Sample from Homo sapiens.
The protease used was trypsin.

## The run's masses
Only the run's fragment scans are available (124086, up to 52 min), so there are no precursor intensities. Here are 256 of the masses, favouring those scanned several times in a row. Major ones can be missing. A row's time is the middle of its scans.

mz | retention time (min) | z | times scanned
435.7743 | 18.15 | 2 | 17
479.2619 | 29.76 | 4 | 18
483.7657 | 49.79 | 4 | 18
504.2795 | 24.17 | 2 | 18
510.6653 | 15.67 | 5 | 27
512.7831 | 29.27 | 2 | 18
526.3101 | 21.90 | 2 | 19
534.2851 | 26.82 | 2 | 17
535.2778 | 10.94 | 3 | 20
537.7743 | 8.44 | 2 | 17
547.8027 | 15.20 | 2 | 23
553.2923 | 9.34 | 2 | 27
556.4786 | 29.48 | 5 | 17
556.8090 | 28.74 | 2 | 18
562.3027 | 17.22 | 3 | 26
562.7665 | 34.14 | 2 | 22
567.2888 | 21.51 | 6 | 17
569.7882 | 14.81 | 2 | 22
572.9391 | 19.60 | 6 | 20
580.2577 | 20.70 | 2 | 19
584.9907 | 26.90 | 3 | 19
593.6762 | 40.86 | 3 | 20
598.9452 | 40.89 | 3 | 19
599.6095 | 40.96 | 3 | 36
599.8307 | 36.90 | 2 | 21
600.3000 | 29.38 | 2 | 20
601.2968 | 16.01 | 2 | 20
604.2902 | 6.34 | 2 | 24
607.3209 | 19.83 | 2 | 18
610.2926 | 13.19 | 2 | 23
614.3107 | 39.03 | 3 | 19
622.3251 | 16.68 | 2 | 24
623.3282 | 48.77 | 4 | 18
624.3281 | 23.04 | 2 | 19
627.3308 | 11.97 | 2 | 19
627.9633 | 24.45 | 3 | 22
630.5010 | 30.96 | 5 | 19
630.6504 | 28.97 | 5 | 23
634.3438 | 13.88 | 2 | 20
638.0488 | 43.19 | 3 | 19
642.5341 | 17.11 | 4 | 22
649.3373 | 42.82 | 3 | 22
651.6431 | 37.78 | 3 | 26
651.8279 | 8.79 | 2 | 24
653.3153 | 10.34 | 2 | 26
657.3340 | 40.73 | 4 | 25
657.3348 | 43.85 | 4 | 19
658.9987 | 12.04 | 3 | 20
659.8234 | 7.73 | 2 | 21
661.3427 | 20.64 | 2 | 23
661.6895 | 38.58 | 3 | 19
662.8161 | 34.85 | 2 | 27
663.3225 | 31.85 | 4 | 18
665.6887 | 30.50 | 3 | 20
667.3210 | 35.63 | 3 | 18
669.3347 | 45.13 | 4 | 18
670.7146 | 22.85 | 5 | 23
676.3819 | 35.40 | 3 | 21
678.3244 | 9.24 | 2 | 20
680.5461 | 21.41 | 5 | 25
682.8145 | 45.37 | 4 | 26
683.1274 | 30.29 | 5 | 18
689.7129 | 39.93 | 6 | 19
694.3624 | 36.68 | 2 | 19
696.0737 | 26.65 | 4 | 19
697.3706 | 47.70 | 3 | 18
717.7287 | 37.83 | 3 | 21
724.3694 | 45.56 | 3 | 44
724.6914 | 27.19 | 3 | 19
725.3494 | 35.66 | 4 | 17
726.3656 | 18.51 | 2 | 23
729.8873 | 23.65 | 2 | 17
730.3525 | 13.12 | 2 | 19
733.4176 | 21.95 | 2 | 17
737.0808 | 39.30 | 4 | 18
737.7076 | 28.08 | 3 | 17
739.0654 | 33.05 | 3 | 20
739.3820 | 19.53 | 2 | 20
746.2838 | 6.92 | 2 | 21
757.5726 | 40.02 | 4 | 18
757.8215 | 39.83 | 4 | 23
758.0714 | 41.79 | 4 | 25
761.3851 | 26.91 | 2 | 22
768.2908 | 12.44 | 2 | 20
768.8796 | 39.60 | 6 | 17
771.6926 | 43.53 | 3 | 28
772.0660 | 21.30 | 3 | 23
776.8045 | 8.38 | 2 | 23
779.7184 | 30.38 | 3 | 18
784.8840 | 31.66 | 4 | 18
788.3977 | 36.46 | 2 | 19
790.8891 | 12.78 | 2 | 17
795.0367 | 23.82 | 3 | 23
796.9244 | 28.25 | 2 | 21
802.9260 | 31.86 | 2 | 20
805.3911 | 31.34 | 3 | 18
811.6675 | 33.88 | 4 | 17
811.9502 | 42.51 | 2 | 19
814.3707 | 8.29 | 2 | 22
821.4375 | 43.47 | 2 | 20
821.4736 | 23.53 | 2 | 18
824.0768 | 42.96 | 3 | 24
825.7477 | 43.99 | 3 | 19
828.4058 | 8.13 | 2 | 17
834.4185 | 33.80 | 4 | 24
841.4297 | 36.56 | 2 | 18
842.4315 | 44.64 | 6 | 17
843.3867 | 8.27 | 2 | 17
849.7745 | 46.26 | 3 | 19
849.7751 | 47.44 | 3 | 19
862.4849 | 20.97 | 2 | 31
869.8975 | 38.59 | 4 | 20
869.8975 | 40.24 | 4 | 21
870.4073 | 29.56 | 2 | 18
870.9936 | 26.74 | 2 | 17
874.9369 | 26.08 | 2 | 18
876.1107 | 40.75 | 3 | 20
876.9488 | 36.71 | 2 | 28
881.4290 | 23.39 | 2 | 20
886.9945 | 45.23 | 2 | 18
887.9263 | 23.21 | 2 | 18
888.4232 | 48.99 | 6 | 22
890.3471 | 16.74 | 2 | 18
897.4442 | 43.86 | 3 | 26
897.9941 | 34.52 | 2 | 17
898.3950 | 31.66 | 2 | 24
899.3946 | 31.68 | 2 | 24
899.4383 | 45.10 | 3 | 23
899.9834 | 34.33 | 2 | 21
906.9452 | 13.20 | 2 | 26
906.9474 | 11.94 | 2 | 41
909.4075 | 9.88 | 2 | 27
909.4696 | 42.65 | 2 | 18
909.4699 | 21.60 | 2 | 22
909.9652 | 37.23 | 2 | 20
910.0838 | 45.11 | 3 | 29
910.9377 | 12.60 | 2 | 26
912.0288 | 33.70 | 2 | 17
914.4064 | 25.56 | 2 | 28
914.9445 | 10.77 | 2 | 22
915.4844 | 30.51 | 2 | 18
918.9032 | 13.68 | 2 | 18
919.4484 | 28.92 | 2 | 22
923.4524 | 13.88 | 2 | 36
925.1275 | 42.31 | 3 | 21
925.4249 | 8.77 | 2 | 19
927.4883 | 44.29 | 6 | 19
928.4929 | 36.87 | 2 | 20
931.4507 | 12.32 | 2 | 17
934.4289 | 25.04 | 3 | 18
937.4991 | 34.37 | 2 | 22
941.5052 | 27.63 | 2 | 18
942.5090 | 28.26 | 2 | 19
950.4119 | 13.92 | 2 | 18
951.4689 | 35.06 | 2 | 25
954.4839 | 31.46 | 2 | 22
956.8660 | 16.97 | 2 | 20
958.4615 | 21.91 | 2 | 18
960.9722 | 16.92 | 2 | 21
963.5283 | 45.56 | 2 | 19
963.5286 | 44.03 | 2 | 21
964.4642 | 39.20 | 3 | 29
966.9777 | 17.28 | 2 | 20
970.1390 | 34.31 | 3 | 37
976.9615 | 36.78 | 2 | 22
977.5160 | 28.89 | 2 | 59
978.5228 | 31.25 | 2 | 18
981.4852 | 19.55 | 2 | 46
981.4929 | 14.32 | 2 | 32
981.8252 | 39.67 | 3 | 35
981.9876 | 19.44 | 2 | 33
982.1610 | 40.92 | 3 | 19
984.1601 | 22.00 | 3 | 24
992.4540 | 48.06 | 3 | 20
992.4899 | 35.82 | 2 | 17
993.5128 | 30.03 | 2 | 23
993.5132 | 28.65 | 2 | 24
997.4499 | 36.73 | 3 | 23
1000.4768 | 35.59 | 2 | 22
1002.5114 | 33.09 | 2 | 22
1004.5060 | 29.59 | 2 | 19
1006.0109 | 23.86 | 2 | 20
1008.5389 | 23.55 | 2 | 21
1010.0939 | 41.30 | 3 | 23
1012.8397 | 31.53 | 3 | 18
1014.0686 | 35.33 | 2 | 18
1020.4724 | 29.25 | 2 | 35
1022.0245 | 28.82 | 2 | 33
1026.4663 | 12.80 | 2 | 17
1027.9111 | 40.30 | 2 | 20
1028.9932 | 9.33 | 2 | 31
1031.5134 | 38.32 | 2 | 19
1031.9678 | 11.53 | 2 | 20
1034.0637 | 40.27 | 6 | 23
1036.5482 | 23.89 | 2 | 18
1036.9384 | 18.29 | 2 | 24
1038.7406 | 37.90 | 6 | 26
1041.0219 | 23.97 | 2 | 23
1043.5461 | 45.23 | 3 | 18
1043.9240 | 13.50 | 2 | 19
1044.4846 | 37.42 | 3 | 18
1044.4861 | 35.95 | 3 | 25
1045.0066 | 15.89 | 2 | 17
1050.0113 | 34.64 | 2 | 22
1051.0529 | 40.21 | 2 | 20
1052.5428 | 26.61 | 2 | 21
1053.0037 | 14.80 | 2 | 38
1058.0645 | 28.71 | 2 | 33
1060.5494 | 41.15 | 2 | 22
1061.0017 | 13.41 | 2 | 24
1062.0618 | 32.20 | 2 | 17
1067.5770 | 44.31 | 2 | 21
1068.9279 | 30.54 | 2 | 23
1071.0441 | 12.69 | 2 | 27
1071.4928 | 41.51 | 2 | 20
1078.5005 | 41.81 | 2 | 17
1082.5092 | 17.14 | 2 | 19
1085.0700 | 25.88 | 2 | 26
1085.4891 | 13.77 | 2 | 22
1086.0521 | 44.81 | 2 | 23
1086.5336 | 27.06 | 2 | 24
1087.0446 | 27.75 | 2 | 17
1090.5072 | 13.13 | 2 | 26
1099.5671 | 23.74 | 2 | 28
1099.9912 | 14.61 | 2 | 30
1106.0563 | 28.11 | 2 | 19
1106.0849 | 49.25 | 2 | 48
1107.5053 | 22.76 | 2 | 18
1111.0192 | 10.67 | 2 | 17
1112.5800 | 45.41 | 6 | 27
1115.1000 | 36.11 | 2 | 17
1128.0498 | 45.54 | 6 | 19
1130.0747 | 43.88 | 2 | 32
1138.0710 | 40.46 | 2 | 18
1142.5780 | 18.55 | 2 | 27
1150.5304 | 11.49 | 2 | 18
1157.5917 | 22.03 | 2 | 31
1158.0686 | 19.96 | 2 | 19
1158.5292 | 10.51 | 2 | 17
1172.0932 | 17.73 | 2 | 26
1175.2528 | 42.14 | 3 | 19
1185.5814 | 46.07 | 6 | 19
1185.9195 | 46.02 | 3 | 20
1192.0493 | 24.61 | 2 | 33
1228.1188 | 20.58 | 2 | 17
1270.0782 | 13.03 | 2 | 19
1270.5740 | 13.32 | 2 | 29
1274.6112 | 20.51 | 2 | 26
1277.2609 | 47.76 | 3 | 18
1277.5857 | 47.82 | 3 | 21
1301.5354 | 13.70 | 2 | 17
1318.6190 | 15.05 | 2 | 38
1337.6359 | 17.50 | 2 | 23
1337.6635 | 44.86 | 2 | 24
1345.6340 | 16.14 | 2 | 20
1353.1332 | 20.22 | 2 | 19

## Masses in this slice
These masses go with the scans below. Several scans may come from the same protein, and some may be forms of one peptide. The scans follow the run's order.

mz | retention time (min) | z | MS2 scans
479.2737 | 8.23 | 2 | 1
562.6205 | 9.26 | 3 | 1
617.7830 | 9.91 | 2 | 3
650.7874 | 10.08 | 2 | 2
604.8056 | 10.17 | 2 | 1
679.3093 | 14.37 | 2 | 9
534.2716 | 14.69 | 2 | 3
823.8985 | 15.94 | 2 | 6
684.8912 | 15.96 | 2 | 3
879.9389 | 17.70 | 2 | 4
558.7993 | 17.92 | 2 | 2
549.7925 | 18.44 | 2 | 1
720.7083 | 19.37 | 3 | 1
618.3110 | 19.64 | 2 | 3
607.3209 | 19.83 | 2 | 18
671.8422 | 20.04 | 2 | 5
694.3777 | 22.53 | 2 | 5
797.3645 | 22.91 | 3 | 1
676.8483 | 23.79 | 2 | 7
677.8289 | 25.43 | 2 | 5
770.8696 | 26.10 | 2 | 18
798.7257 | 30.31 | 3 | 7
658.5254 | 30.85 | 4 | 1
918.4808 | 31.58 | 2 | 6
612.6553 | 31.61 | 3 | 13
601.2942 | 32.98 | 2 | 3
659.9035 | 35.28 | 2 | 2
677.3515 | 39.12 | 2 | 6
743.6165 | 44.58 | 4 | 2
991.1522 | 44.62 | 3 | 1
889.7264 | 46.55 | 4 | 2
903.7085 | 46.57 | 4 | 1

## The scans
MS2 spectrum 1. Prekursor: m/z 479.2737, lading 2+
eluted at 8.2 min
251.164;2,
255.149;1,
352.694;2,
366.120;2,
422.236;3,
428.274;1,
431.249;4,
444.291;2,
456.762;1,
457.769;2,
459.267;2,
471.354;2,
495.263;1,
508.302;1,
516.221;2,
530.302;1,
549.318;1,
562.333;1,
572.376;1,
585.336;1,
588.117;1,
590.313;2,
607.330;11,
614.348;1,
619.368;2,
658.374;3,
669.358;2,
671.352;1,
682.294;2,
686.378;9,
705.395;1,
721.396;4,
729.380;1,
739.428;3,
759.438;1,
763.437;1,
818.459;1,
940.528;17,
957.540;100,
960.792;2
Annotated peaks:
  607.330 y5
  763.437 y6
  549.318 b5
  686.378 b6
  255.149 y2-NH3
  590.313 y5-NH3
  422.236 y7-NH3++
  669.358 b6-NH3
  658.374 a6
  957.540 p
Best candidate: PPRPTHPR
Chance of being right: 0.98

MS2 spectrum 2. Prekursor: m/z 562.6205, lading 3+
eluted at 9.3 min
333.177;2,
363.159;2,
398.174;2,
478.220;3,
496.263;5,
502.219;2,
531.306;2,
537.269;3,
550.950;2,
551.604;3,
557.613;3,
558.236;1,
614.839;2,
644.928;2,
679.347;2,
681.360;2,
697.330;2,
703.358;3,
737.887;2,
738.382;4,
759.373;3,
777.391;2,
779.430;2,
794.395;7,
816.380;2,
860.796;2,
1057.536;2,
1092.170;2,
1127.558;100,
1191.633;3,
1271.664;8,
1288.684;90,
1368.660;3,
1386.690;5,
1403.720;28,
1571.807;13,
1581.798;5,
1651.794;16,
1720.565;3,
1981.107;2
Annotated peaks:
  496.263 y4
  697.330 y6
  794.395 y7
  1191.633 y10
  1288.684 y11
  1403.720 y12
  737.887 y13++
  1571.807 y14
  398.174 b4
  1271.664 y11-NH3
  1386.690 y12-NH3
  777.391 y14-H2O++
Best candidate: NPADPQRIPSNPSHR
Chance of being right: 0.99

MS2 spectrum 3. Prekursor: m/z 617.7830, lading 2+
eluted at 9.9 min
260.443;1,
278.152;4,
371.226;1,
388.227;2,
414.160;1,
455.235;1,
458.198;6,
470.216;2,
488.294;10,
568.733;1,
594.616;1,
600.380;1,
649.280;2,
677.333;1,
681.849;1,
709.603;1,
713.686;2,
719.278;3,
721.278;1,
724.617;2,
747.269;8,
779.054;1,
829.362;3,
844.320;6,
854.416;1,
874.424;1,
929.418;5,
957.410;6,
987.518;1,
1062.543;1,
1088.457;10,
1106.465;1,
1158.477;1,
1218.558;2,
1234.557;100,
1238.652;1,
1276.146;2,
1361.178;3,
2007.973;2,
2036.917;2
Annotated peaks:
  278.152 y2
  488.294 y4
  458.198 b4
  747.269 b6
  844.320 b7
  957.410 b8
  1088.457 b9
  414.160 b7-NH3++
  719.278 a6
  929.418 a8
  1234.557 p
Best candidate: ARDDC(cam)EPLMK
Chance of being right: 0.99

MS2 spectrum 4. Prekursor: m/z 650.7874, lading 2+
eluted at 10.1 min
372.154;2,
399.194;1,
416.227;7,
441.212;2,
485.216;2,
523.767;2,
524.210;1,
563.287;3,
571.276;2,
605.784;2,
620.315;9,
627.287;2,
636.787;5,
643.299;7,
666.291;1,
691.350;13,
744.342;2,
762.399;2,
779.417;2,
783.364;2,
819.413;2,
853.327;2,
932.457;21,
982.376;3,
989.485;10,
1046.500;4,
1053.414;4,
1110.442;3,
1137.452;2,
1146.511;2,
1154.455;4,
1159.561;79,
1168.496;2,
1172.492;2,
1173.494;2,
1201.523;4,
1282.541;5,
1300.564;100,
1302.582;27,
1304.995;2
Annotated peaks: none
Best candidate: no reliable match

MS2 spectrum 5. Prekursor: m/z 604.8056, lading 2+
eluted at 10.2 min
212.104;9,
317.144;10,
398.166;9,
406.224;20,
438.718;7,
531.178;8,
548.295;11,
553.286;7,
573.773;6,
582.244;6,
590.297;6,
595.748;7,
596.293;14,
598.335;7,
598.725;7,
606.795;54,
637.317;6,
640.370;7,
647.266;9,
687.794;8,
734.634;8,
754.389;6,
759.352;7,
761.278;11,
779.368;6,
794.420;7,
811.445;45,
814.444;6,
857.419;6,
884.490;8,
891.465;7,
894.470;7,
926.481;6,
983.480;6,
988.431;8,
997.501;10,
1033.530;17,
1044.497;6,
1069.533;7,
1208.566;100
Against scan 2, this peptide measures about 477.24 Da lighter. The peaks in common include that scan's b4. Moved by the same mass: scan 2's y7 to 317.144 (y3 here), y11 to 811.445 (y7 here), y12 to 926.481 (y8 here).
Annotated peaks:
  317.144 y3
  811.445 y7
  406.224 y7++
  926.481 y8
  997.501 y9
  212.104 b2
  398.166 b4
  779.368 b7
  794.420 y7-NH3
  596.293 p-NH3++
Best candidate: NPADPQRIPSN
Chance of being right: 0.99

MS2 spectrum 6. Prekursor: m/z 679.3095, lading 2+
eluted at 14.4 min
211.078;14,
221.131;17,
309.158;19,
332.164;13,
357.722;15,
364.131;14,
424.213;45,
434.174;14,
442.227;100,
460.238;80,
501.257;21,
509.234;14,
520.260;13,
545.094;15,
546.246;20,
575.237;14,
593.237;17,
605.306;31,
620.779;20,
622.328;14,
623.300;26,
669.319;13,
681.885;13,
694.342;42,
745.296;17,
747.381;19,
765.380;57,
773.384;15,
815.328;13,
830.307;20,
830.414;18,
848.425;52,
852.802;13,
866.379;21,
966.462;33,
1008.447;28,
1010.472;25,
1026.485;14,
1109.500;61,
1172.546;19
Annotated peaks:
  460.238 y4
  623.300 y5
  694.342 y6
  765.380 y7
  848.425 y8
  1008.447 y9
  1109.500 y10
  593.237 b5
  442.227 y4-H2O
  747.381 y7-H2O
  830.414 y8-H2O
  546.246 y10-H2O++
  332.164 b3-H2O
  575.237 b5-H2O
  221.131 a2
Best candidate: TFTC(cam)T(-h2o)AAYPESK
Chance of being right: 0.90

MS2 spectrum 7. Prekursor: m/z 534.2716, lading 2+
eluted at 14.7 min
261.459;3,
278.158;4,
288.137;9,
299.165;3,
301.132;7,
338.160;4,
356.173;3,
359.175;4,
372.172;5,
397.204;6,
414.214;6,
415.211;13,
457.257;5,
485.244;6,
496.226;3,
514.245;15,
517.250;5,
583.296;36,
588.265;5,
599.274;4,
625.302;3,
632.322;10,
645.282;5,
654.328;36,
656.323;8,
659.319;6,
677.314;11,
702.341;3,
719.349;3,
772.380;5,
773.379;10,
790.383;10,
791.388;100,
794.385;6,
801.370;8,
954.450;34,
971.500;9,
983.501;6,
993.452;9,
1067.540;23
Annotated peaks:
  278.158 y2
  583.296 y5
  654.328 y6
  791.388 y7
  954.450 y8
  414.214 b3
  485.244 b4
  632.322 b5
  719.349 b6
  790.383 b7
  773.379 y7-H2O
  772.380 b7-H2O
  457.257 a4
  1067.540 p
  301.132 internal YH
  356.173 internal HAF
Best candidate: LYHAFSAMK
Chance of being right: 0.99

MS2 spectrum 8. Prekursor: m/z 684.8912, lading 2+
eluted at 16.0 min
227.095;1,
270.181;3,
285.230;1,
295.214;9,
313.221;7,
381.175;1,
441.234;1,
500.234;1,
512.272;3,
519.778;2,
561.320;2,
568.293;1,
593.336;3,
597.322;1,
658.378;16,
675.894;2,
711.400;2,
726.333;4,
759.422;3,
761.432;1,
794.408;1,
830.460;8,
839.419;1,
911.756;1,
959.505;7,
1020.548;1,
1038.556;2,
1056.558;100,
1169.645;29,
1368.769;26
Annotated peaks: none
Best candidate: no reliable match

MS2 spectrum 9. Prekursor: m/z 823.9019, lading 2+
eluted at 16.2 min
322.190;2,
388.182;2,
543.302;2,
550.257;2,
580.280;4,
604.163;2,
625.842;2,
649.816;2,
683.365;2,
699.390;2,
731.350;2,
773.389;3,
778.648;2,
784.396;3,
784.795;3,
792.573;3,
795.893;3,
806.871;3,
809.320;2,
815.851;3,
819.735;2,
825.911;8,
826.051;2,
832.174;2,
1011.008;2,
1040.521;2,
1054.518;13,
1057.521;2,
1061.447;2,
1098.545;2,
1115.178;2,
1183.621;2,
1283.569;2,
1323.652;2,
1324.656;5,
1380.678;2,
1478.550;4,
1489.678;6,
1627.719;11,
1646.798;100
Annotated peaks: none
Best candidate: unassigned

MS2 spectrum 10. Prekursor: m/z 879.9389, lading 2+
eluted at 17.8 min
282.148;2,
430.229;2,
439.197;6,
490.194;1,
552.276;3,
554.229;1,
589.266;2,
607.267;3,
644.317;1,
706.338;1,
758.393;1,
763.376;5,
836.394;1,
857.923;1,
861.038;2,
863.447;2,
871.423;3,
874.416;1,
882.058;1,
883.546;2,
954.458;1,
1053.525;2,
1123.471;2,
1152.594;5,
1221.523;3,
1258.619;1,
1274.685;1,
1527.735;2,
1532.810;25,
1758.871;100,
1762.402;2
Annotated peaks:
  430.229 y4
  954.458 y9
  1053.525 y10
  1152.594 y11
  1532.810 y15
  607.267 b6
  706.338 b7
  1258.619 b12
  836.394 y8-NH3
  758.393 y15-NH3++
  490.194 b5-H2O
  589.266 b6-H2O
  871.423 p-NH3++
Best candidate: (pyro)-QDPPSVVVTSHQAPGEK
Chance of being right: 0.90

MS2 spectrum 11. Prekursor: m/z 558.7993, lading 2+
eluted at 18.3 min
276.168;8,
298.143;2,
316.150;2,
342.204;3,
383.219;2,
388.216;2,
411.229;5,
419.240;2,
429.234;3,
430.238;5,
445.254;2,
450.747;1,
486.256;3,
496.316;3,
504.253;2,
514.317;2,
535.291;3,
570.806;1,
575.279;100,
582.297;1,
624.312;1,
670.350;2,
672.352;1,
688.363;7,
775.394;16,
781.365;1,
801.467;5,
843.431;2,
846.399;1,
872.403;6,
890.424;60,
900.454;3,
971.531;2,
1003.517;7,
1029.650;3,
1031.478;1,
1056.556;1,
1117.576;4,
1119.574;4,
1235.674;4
Annotated peaks:
  276.168 y2
  575.279 y5
  688.363 y6
  775.394 y7
  890.424 y8
  1003.517 y9
  342.204 b3
  429.234 b4
  670.350 y6-H2O
  872.403 y8-H2O
  411.229 b4-H2O
  298.143 internal LDS-H2O
  316.150 internal LDS
Best candidate: LLDSLPSDTR
Chance of being right: 0.99

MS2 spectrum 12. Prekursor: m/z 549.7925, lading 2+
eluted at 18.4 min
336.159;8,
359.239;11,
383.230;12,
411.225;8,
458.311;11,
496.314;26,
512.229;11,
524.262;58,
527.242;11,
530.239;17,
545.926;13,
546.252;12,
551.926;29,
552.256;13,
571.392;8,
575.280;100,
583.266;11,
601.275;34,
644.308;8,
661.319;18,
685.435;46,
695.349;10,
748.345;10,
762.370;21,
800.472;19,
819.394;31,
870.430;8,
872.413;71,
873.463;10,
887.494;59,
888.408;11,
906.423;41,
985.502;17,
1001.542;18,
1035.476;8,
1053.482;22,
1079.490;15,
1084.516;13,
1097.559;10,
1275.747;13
Annotated peaks:
  575.280 y5
  872.413 y8
  985.502 y9
  411.225 b4
  383.230 a4
Best candidate: LLD(-h2o)SLPSDTR
Chance of being right: 0.25
Not ruled out: LLDS(-h2o)LPSDTR [0.15]
These differ only in where the modification sits.

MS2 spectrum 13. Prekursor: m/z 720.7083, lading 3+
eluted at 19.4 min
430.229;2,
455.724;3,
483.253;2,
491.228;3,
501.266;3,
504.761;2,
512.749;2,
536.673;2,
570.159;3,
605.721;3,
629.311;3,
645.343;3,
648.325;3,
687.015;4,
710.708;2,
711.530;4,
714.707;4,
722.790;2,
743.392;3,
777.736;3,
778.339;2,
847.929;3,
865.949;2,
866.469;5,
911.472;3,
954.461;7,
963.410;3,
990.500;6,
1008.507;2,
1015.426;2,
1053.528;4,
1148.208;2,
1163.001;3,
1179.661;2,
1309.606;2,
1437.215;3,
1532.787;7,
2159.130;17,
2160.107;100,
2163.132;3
Against scan 10, this peptide measures about 401.24 Da heavier. Recurring here: scan 10's y4, y9, y10 and y15. Moved by the same mass: scan 10's b6 to 1008.507 (b9 here).
Annotated peaks:
  430.229 y4
  501.266 y5
  954.461 y9
  1053.528 y10
  1532.787 y15
  1008.507 b9
  504.761 b9++
  865.949 b16++
  483.253 y5-H2O
  990.500 b9-H2O
  645.343 b12-H2O++
  714.707 p-H2O+++
  2160.107 p
Best candidate: LDRQDPPSVVVTSHQAPGEK
Chance of being right: 0.90

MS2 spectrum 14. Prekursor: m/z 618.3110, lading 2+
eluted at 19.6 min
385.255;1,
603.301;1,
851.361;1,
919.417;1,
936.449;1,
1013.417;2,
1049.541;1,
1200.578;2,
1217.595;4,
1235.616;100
Annotated peaks:
  385.255 y3
  936.449 y8
  1049.541 y9
  851.361 b7
  919.417 y8-NH3
  1235.616 p
Best candidate: WLQGSQELPR, carrying a sodium ion in place of a proton (+21.982 Da) at an undetermined site
Chance of being right: 0.40

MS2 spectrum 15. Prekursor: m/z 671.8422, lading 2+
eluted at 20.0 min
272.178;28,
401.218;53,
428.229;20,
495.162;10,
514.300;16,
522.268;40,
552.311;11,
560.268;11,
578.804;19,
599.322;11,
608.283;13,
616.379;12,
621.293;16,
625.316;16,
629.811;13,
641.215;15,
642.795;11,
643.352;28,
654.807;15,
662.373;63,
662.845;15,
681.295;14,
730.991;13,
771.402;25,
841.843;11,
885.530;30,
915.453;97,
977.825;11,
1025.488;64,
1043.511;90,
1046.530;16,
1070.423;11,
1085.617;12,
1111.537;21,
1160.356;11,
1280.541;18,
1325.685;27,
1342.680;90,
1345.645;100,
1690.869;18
Annotated peaks:
  401.218 y3
  514.300 y4
  643.352 y5
  771.402 y6
  915.453 y8
  1043.511 y9
  522.268 y9++
  578.804 y10++
  428.229 b3
  1025.488 y9-H2O
  272.178 a2
  662.845 p-H2O++
  1342.680 p
Best candidate: WLQGSQELPRE
Chance of being right: 0.99

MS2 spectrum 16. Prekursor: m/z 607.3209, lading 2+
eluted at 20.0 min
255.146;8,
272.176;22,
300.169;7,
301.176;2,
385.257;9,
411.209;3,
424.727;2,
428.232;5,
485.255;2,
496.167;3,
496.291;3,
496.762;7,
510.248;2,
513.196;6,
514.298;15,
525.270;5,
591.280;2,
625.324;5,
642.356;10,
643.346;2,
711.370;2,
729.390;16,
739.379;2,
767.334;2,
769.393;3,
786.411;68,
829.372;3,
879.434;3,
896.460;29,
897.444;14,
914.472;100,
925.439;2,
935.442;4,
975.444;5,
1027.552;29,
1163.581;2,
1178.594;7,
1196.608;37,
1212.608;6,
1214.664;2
Against scan 15, the neutral mass is about 129.04 Da lighter. Shared peaks include that scan's b3. Moved by the same mass: that scan's y3 to 272.176 (y2 here), y4 to 385.257 (y3 here), y5 to 514.298 (y4 here), y6 to 642.356 (y5 here), y8 to 786.411 (y7 here).
Annotated peaks:
  272.176 y2
  385.257 y3
  514.298 y4
  642.356 y5
  729.390 y6
  786.411 y7
  914.472 y8
  1027.552 y9
  300.169 b2
  428.232 b3
  485.255 b4
  829.372 b7
  255.146 y2-NH3
  496.291 y4-H2O
  625.324 y5-NH3
  711.370 y6-H2O
  769.393 y7-NH3
  896.460 y8-H2O
  897.444 y8-NH3
  411.209 b3-NH3
  925.439 b8-NH3
Best candidate: WLQGSQELPR
Chance of being right: 0.99

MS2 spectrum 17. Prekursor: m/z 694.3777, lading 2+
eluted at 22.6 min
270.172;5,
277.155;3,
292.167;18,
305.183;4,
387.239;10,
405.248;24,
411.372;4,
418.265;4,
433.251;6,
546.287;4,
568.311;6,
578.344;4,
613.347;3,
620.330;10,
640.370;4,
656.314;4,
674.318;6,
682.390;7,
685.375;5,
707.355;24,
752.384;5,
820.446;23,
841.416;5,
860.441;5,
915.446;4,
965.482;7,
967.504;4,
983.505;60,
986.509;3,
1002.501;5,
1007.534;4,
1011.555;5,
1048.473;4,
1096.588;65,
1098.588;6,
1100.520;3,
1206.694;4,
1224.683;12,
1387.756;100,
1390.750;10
Annotated peaks:
  305.183 y3
  418.265 y4
  620.330 y6
  707.355 y7
  820.446 y8
  983.505 y9
  1096.588 y10
  1224.683 y11
  292.167 b2
  405.248 b3
  568.311 b4
  965.482 y9-H2O
  1206.694 y11-H2O
  387.239 b3-H2O
  685.375 p-H2O++
  277.155 internal IY
Best candidate: YKIYLSDSLTGK
Chance of being right: 0.99

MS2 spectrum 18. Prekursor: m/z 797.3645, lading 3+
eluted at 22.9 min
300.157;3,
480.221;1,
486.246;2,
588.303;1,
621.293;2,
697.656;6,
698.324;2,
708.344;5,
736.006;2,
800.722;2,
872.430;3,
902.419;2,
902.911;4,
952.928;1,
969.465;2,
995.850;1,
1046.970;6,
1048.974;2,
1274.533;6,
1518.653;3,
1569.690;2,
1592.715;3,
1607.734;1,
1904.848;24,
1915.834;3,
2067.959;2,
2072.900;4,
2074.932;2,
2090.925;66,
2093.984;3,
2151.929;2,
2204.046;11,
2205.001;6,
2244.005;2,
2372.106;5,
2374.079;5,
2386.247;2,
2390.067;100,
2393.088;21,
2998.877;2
Annotated peaks:
  621.293 y5
  708.344 y6
  1274.533 y11
  1518.653 y13
  902.419 y15++
  1904.848 y16
  952.928 y16++
  2090.925 y17
  2204.046 y18
  300.157 b3
  872.430 b7
  969.465 b8
  2244.005 b19
  2072.900 y17-H2O
  698.324 b6-H2O
  2390.067 p
Best candidate: DAIWTERPFNSDSYSEC(cam)KGK
Chance of being right: 0.99

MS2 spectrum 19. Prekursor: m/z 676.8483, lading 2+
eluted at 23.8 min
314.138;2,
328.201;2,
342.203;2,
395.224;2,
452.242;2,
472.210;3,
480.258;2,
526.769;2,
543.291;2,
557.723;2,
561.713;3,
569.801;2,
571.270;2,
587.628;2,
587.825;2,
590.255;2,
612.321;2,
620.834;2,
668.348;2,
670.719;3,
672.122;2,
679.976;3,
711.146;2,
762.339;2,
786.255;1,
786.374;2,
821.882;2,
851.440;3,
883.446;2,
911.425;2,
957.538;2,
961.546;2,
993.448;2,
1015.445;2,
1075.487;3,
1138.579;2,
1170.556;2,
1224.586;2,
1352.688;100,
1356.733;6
Annotated peaks:
  472.210 b4
  1075.487 b9-H2O
  1352.688 p
Best candidate: AREDIFMETLK
Chance of being right: 0.60

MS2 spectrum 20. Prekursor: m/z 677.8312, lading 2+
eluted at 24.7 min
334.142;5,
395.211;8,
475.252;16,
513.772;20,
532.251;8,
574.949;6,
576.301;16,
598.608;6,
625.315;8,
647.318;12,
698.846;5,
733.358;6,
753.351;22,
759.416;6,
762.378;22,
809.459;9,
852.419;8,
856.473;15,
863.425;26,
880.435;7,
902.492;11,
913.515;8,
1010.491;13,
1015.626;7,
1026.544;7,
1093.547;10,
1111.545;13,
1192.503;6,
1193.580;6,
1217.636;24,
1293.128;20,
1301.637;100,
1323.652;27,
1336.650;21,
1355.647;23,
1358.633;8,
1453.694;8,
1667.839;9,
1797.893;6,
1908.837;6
Annotated peaks:
  475.252 y5
  576.301 y6
  762.378 y7
  863.425 y8
  1010.491 y9
  1111.545 y10
  1093.547 y10-H2O
  1193.580 y11-NH3
  625.315 y12-H2O++
Best candidate: SGVTFTWTPSSGK
Chance of being right: 0.90

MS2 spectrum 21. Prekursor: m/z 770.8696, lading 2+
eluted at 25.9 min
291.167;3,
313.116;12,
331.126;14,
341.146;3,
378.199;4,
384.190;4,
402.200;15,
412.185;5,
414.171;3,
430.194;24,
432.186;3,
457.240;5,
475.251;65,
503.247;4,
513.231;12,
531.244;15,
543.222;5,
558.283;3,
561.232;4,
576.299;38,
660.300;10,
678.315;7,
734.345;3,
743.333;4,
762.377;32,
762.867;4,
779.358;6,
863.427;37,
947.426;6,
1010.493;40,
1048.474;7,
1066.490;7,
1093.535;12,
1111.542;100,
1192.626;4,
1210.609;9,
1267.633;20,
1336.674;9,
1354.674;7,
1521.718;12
Compared with scan 20, this peptide measures about 186.08 Da heavier. Recurring here: that scan's y5, y6, y7, y8, y9 and y10.
Annotated peaks:
  291.167 y3
  378.199 y4
  475.251 y5
  576.299 y6
  762.377 y7
  863.427 y8
  1010.493 y9
  1111.542 y10
  1210.609 y11
  1267.633 y12
  1354.674 y13
  331.126 b4
  430.194 b5
  531.244 b6
  678.315 b7
  779.358 b8
  1066.490 b10
  457.240 y5-H2O
  558.283 y6-H2O
  1093.535 y10-H2O
  313.116 b4-H2O
  412.185 b5-H2O
  513.231 b6-H2O
  660.300 b7-H2O
  947.426 b9-H2O
  1048.474 b10-H2O
  402.200 a5
  503.247 a6
Best candidate: DASGVTFTWTPSSGK
Chance of being right: 0.99

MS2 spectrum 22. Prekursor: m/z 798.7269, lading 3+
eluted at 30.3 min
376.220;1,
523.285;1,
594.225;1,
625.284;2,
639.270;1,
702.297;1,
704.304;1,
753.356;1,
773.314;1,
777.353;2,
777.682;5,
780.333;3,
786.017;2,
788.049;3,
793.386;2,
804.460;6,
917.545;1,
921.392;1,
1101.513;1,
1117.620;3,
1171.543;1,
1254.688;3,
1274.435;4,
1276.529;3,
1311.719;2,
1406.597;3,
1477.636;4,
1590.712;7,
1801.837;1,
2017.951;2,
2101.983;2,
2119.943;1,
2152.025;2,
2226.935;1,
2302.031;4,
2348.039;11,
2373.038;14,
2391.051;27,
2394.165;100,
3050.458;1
Annotated peaks:
  376.220 y3
  523.285 y4
  804.460 y7
  917.545 y8
  1117.620 y10
  1254.688 y11
  1311.719 y12
  2152.025 y19
  639.270 b11++
  1406.597 b12
  1477.636 b13
  1590.712 b14
  2101.983 b19-H2O
  2394.165 p
Best candidate: (cam)-KGDTFSC(cam)MVGHEALPLAFTQK
Chance of being right: 0.25
Not ruled out: K(cam)GDTFSC(cam)MVGHEALPLAFTQK [0.05]
These differ only in where the modification sits.

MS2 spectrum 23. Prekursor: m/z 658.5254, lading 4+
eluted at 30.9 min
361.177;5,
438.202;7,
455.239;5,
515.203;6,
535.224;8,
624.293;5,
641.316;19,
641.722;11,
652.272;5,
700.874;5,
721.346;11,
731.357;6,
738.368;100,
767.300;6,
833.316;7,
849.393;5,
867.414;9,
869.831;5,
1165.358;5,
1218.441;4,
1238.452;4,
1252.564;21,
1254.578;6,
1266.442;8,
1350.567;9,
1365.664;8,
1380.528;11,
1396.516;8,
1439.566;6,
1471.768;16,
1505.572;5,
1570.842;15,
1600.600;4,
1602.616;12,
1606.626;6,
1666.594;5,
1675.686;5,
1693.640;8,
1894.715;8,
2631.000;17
Annotated peaks:
  455.239 y4
  641.316 y5
  738.368 y6
  867.414 y7
  1252.564 y11
  1365.664 y12
  1266.442 b11
  1693.640 b15
  438.202 y4-NH3
  624.293 y5-NH3
  721.346 y6-NH3
  361.177 y6-NH3++
  849.393 y7-H2O
  1238.452 a11
Best candidate: DLC(cam)GC(cam)YSVSSVLPGC(cam)AEPWNHGK + a calcium ion in place of two protons (+37.947 Da) (site open)
Chance of being right: 0.40

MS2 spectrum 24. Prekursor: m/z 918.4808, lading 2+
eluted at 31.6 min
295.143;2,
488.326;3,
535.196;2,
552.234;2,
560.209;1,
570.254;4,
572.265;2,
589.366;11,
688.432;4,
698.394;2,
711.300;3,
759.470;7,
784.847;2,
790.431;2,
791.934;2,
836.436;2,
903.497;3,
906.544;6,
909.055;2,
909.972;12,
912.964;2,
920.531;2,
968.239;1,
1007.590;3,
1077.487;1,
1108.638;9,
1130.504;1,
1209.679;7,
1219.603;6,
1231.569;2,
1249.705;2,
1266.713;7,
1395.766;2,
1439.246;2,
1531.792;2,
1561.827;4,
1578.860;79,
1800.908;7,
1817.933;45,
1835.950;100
Annotated peaks:
  488.326 y4
  589.366 y5
  688.432 y6
  759.470 y7
  906.544 y8
  1007.590 y9
  1108.638 y10
  1209.679 y11
  1266.713 y12
  1578.860 y15
  570.254 b5
  1077.487 b10
  1561.827 y15-NH3
  552.234 b5-H2O
  711.300 b7-NH3
  1130.504 b11-H2O
  909.972 p-NH3++
  1835.950 p
  572.265 internal PSQGTT
Best candidate: QEPSQGTTTFAVTSILR
Chance of being right: 0.99

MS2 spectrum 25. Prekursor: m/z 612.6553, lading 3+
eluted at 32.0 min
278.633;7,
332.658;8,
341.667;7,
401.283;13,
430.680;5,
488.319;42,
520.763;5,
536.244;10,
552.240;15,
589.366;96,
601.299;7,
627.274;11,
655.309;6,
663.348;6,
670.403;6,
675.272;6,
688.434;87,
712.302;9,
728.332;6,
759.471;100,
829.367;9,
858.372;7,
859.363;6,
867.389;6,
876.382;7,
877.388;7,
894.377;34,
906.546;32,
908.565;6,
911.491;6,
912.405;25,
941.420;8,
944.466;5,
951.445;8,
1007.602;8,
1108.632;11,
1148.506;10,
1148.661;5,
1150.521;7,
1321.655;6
The same neutral mass as scan 24, in a different charge state and at about the same time. Recurring here: scan 24's y4, y5, y6, y7, y8, y9 and y10.
Annotated peaks:
  401.283 y3
  488.319 y4
  589.366 y5
  688.434 y6
  759.471 y7
  906.546 y8
  1007.602 y9
  1108.632 y10
  627.274 b6
  829.367 b8
  1148.506 b11
  552.240 b5-H2O
  912.405 b9-H2O
Best candidate: QEPSQGTTTFAVTSILR
Chance of being right: 0.99

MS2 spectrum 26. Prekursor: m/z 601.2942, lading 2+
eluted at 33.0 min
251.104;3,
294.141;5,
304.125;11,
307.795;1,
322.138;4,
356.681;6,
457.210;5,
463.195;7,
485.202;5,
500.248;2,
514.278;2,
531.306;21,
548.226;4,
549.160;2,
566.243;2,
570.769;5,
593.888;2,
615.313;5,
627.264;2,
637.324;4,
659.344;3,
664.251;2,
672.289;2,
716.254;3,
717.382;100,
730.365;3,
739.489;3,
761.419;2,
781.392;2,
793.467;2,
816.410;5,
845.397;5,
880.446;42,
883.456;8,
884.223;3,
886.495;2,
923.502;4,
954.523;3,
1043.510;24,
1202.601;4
Annotated peaks:
  531.306 y4
  717.382 y5
  880.446 y6
  1043.510 y7
  322.138 b3
  485.202 b4
  514.278 y4-NH3
  304.125 b3-H2O
  294.141 a3
  457.210 a4
Best candidate: TGYYWGWIR
Chance of being right: 0.99

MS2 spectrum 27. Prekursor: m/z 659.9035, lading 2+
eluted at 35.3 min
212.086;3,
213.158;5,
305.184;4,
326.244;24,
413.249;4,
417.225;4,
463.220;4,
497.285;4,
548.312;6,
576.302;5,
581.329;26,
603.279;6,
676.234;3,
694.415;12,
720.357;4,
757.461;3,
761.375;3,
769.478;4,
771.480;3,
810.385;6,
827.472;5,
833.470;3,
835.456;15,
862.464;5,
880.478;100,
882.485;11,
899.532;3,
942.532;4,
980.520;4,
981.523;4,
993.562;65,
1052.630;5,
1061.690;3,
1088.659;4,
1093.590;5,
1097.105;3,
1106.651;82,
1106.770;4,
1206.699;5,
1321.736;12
Annotated peaks:
  305.184 y3
  581.329 y5
  694.415 y6
  880.478 y8
  993.562 y9
  497.285 y9++
  1106.651 y10
  213.158 b2
  326.244 b3
  862.464 y8-H2O
  463.220 internal N(deam)AIY
Best candidate: LVLLN(deam)AIYLSAK
Chance of being right: 0.98

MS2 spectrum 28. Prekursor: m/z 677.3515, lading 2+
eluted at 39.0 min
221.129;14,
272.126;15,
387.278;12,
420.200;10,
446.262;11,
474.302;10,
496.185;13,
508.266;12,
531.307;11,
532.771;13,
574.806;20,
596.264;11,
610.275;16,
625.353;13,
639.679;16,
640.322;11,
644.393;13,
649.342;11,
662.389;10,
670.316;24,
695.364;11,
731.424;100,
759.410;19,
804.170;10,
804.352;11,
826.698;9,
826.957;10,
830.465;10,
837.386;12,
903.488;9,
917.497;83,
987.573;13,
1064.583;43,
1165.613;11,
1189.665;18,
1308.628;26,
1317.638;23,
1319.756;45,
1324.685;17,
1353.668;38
Annotated peaks:
  387.278 y3
  474.302 y4
  731.424 y6
  917.497 y7
  1064.583 y8
  1165.613 y9
  574.806 y9-NH3++
  272.126 b3-H2O
Best candidate: STTFWAWSVLR
Chance of being right: 0.99

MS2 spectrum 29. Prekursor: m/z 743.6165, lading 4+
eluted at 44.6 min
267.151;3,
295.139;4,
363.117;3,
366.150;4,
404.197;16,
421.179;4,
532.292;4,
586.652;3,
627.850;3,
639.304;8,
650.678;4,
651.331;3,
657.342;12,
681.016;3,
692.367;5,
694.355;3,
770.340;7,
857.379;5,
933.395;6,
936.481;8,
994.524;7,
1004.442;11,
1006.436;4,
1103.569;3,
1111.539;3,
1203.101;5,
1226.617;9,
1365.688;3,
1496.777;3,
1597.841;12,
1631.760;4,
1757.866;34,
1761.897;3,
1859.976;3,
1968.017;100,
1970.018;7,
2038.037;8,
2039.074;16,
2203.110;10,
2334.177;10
Annotated peaks:
  404.197 y3
  532.292 y4
  994.524 y8
  692.367 y11++
  1496.777 y12
  1597.841 y13
  1757.866 y14
  1968.017 y16
  2039.074 y17
  295.139 b2
  639.304 b5
  770.340 b6
  933.395 b7
  1004.442 b8
  1365.688 y11-H2O
  267.151 a2
  363.117 internal C(cam)AM
  366.150 internal AMY
Best candidate: FFLC(cam)AMYAPIC(cam)TLEFLHDPIKPC(cam)K
Chance of being right: 0.99

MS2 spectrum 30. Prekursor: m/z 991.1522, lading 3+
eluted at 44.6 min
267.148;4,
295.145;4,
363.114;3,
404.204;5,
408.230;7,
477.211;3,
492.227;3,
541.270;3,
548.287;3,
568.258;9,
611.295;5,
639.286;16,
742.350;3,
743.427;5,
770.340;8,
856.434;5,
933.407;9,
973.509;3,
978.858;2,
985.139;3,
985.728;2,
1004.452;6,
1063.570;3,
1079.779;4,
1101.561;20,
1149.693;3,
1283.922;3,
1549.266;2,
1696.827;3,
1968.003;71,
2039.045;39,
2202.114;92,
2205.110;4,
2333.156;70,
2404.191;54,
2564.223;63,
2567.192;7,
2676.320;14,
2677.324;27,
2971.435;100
The same neutral mass as scan 29, in a different charge state and at about the same time. The peaks in common include that scan's b2, b6, b7, b8, y3, y16 and y17.
Annotated peaks:
  404.204 y3
  1968.003 y16
  2039.045 y17
  2202.114 y18
  1101.561 y18++
  2333.156 y19
  2404.191 y20
  2564.223 y21
  2677.324 y22
  295.145 b2
  408.230 b3
  568.258 b4
  770.340 b6
  933.407 b7
  1004.452 b8
  267.148 a2
  985.139 p-H2O+++
  2971.435 p
  363.114 internal C(cam)AM
  492.227 internal FLC(cam)A
Best candidate: FFLC(cam)AMYAPIC(cam)TLEFLHDPIKPC(cam)K
Chance of being right: 0.90

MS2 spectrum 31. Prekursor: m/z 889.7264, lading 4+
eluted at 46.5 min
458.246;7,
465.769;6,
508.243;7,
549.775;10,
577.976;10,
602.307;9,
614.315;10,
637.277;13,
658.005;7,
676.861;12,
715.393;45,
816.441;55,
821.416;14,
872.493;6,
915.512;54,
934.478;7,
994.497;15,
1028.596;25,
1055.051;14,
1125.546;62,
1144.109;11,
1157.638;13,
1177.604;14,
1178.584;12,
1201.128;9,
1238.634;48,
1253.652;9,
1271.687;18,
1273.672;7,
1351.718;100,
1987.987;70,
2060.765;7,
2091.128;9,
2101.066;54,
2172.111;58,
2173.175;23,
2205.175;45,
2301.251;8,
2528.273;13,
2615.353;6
Annotated peaks:
  602.307 y5
  715.393 y6
  816.441 y7
  915.512 y8
  1028.596 y9
  1157.638 y10
  1271.687 y11
  2205.175 y20
  1125.546 b10
  1238.634 b11
  1351.718 b12
  1987.987 b18
  994.497 b18++
  2101.066 b19
  2172.111 b20
  2528.273 b23
  1253.652 y11-H2O
  2301.251 y21-NH3
  508.243 internal PPPSE
Best candidate: SGNTFRPEVHLLPPPSEELALNELVTLT(-h2o)C(cam)LAR
Chance of being right: 0.35

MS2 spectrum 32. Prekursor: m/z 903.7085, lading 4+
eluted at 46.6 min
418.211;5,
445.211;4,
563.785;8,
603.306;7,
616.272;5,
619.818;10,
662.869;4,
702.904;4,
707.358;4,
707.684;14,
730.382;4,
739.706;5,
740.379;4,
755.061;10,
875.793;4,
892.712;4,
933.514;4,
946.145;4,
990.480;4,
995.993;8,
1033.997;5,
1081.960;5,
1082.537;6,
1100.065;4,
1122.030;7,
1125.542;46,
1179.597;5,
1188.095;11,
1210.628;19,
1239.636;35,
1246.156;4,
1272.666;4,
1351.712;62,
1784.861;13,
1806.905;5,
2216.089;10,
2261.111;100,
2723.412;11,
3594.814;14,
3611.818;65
Annotated peaks:
  933.514 y8
  1033.997 y18++
  1082.537 y19++
  2261.111 y20
  2723.412 y24
  445.211 b8++
  1125.542 b10
  619.818 b11++
  1351.712 b12
  1272.666 y11-NH3
  3611.818 p
Best candidate: SGNTFRPEVHLLPPPSEELALNELVTLTC(cam)LAR with a calcium ion in place of two protons (+37.947 Da); the site is not settled
Chance of being right: 0.40

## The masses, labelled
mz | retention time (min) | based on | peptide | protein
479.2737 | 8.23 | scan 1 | PPRPTHPR | ABI3BP
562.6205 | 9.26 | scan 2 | NPADPQRIPSNPSHR | EFEMP1
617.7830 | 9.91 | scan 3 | ARDDC(cam)EPLMK | SFRP4
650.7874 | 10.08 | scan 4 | unlabelled | -
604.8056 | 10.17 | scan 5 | NPADPQRIPSN | EFEMP1
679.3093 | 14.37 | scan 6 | TFTC(cam)T(-h2o)AAYPESK | IGHA1
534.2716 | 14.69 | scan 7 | LYHAFSAMK | SERPING1
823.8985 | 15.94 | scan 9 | unlabelled | -
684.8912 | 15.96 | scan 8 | unlabelled | -
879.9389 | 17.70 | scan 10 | (pyro)-QDPPSVVVTSHQAPGEK | AZGP1
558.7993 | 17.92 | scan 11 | LLDSLPSDTR | SERPING1
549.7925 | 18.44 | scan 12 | LLD(-h2o)SLPSDTR (only a guess) | SERPING1, if the peptide is right
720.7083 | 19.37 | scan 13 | LDRQDPPSVVVTSHQAPGEK | AZGP1
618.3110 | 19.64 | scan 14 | WLQGSQELPR with a sodium ion in place of a proton (+21.982 Da); the site is not settled (only a guess) | IGHA1 (or a close relative), if the peptide is right
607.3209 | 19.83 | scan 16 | WLQGSQELPR | IGHA1 (or a close relative)
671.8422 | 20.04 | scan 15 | WLQGSQELPRE | IGHA1 (or a close relative)
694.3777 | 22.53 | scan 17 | YKIYLSDSLTGK | ABI3BP
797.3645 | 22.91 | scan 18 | DAIWTERPFNSDSYSEC(cam)KGK | ABI3BP
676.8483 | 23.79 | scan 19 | AREDIFMETLK (uncertain) | AZGP1, if the peptide is right
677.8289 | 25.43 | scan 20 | SGVTFTWTPSSGK | IGHA1
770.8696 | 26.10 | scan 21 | DASGVTFTWTPSSGK | IGHA1
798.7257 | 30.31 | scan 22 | (cam)-KGDTFSC(cam)MVGHEALPLAFTQK (only a guess) | IGHA1, if the peptide is right
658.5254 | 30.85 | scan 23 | DLC(cam)GC(cam)YSVSSVLPGC(cam)AEPWNHGK with a calcium ion in place of two protons (+37.947 Da) (unlocalised) (only a guess) | IGHA1, if the peptide is right
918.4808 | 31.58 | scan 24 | QEPSQGTTTFAVTSILR | IGHA1
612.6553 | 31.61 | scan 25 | QEPSQGTTTFAVTSILR | IGHA1
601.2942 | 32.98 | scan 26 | TGYYWGWIR | Immunoglobulin delta heavy chain (P0DOX3)
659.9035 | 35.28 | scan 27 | LVLLN(deam)AIYLSAK | SERPING1
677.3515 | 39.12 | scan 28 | STTFWAWSVLR | Immunoglobulin delta heavy chain (P0DOX3) (or a close relative)
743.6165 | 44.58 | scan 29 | FFLC(cam)AMYAPIC(cam)TLEFLHDPIKPC(cam)K | SFRP4
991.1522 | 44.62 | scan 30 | FFLC(cam)AMYAPIC(cam)TLEFLHDPIKPC(cam)K | SFRP4
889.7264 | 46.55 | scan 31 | SGNTFRPEVHLLPPPSEELALNELVTLT(-h2o)C(cam)LAR (only a guess) | IGHA1 (or a close relative), if the peptide is right
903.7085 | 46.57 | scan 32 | SGNTFRPEVHLLPPPSEELALNELVTLTC(cam)LAR plus a calcium ion in place of two protons (+37.947 Da), site not determined (only a guess) | IGHA1 (or a close relative), if the peptide is right

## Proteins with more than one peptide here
- Scans 1, 17 and 18: 3 peptides of Target of Nesh-SH3 (ABI3BP, Q7Z7G0). These scans cover residues 703-710, 939-958 and 980-991 of its 1068 residues.
- Scans 2 and 5: 2 peptides of EGF-containing fibulin-like extracellular matrix protein 1 (EFEMP1, Q12805). These scans cover residues 142-156 of its 493 residues.
- Scans 3, 29 and 30: 2 peptides of Secreted frizzled-related protein 4 (SFRP4, Q6FHJ7). These scans cover residues 75-98 and 104-113 of its 346 residues.
- Scans 6, 15, 16, 20, 21, 24 and 25: 6 peptides of Immunoglobulin heavy constant alpha 1 (IGHA1, P01876). These scans cover residues 154-168, 201-212, 264-274 and 283-299 of its 398 residues. 2 of the peptides could also come from a close relative. Scans 14, 22, 23, 31 and 32 may belong here too.
- Scans 7, 11 and 27: 3 peptides of Plasma protease C1 inhibitor (SERPING1, P05155). These scans cover residues 153-161 and 277-298 of its 500 residues. Scan 12 may belong here too.
- Scans 10 and 13: 2 peptides of Zinc-alpha-2-glycoprotein (AZGP1, P25311). These scans cover residues 201-220 of its 298 residues. Scan 19 may belong here too.
- Scans 26 and 28: 2 peptides of Immunoglobulin delta heavy chain (P0DOX3). These scans cover residues 32-40 and 460-470 of its 512 residues. 1 of the peptides could also come from a close relative.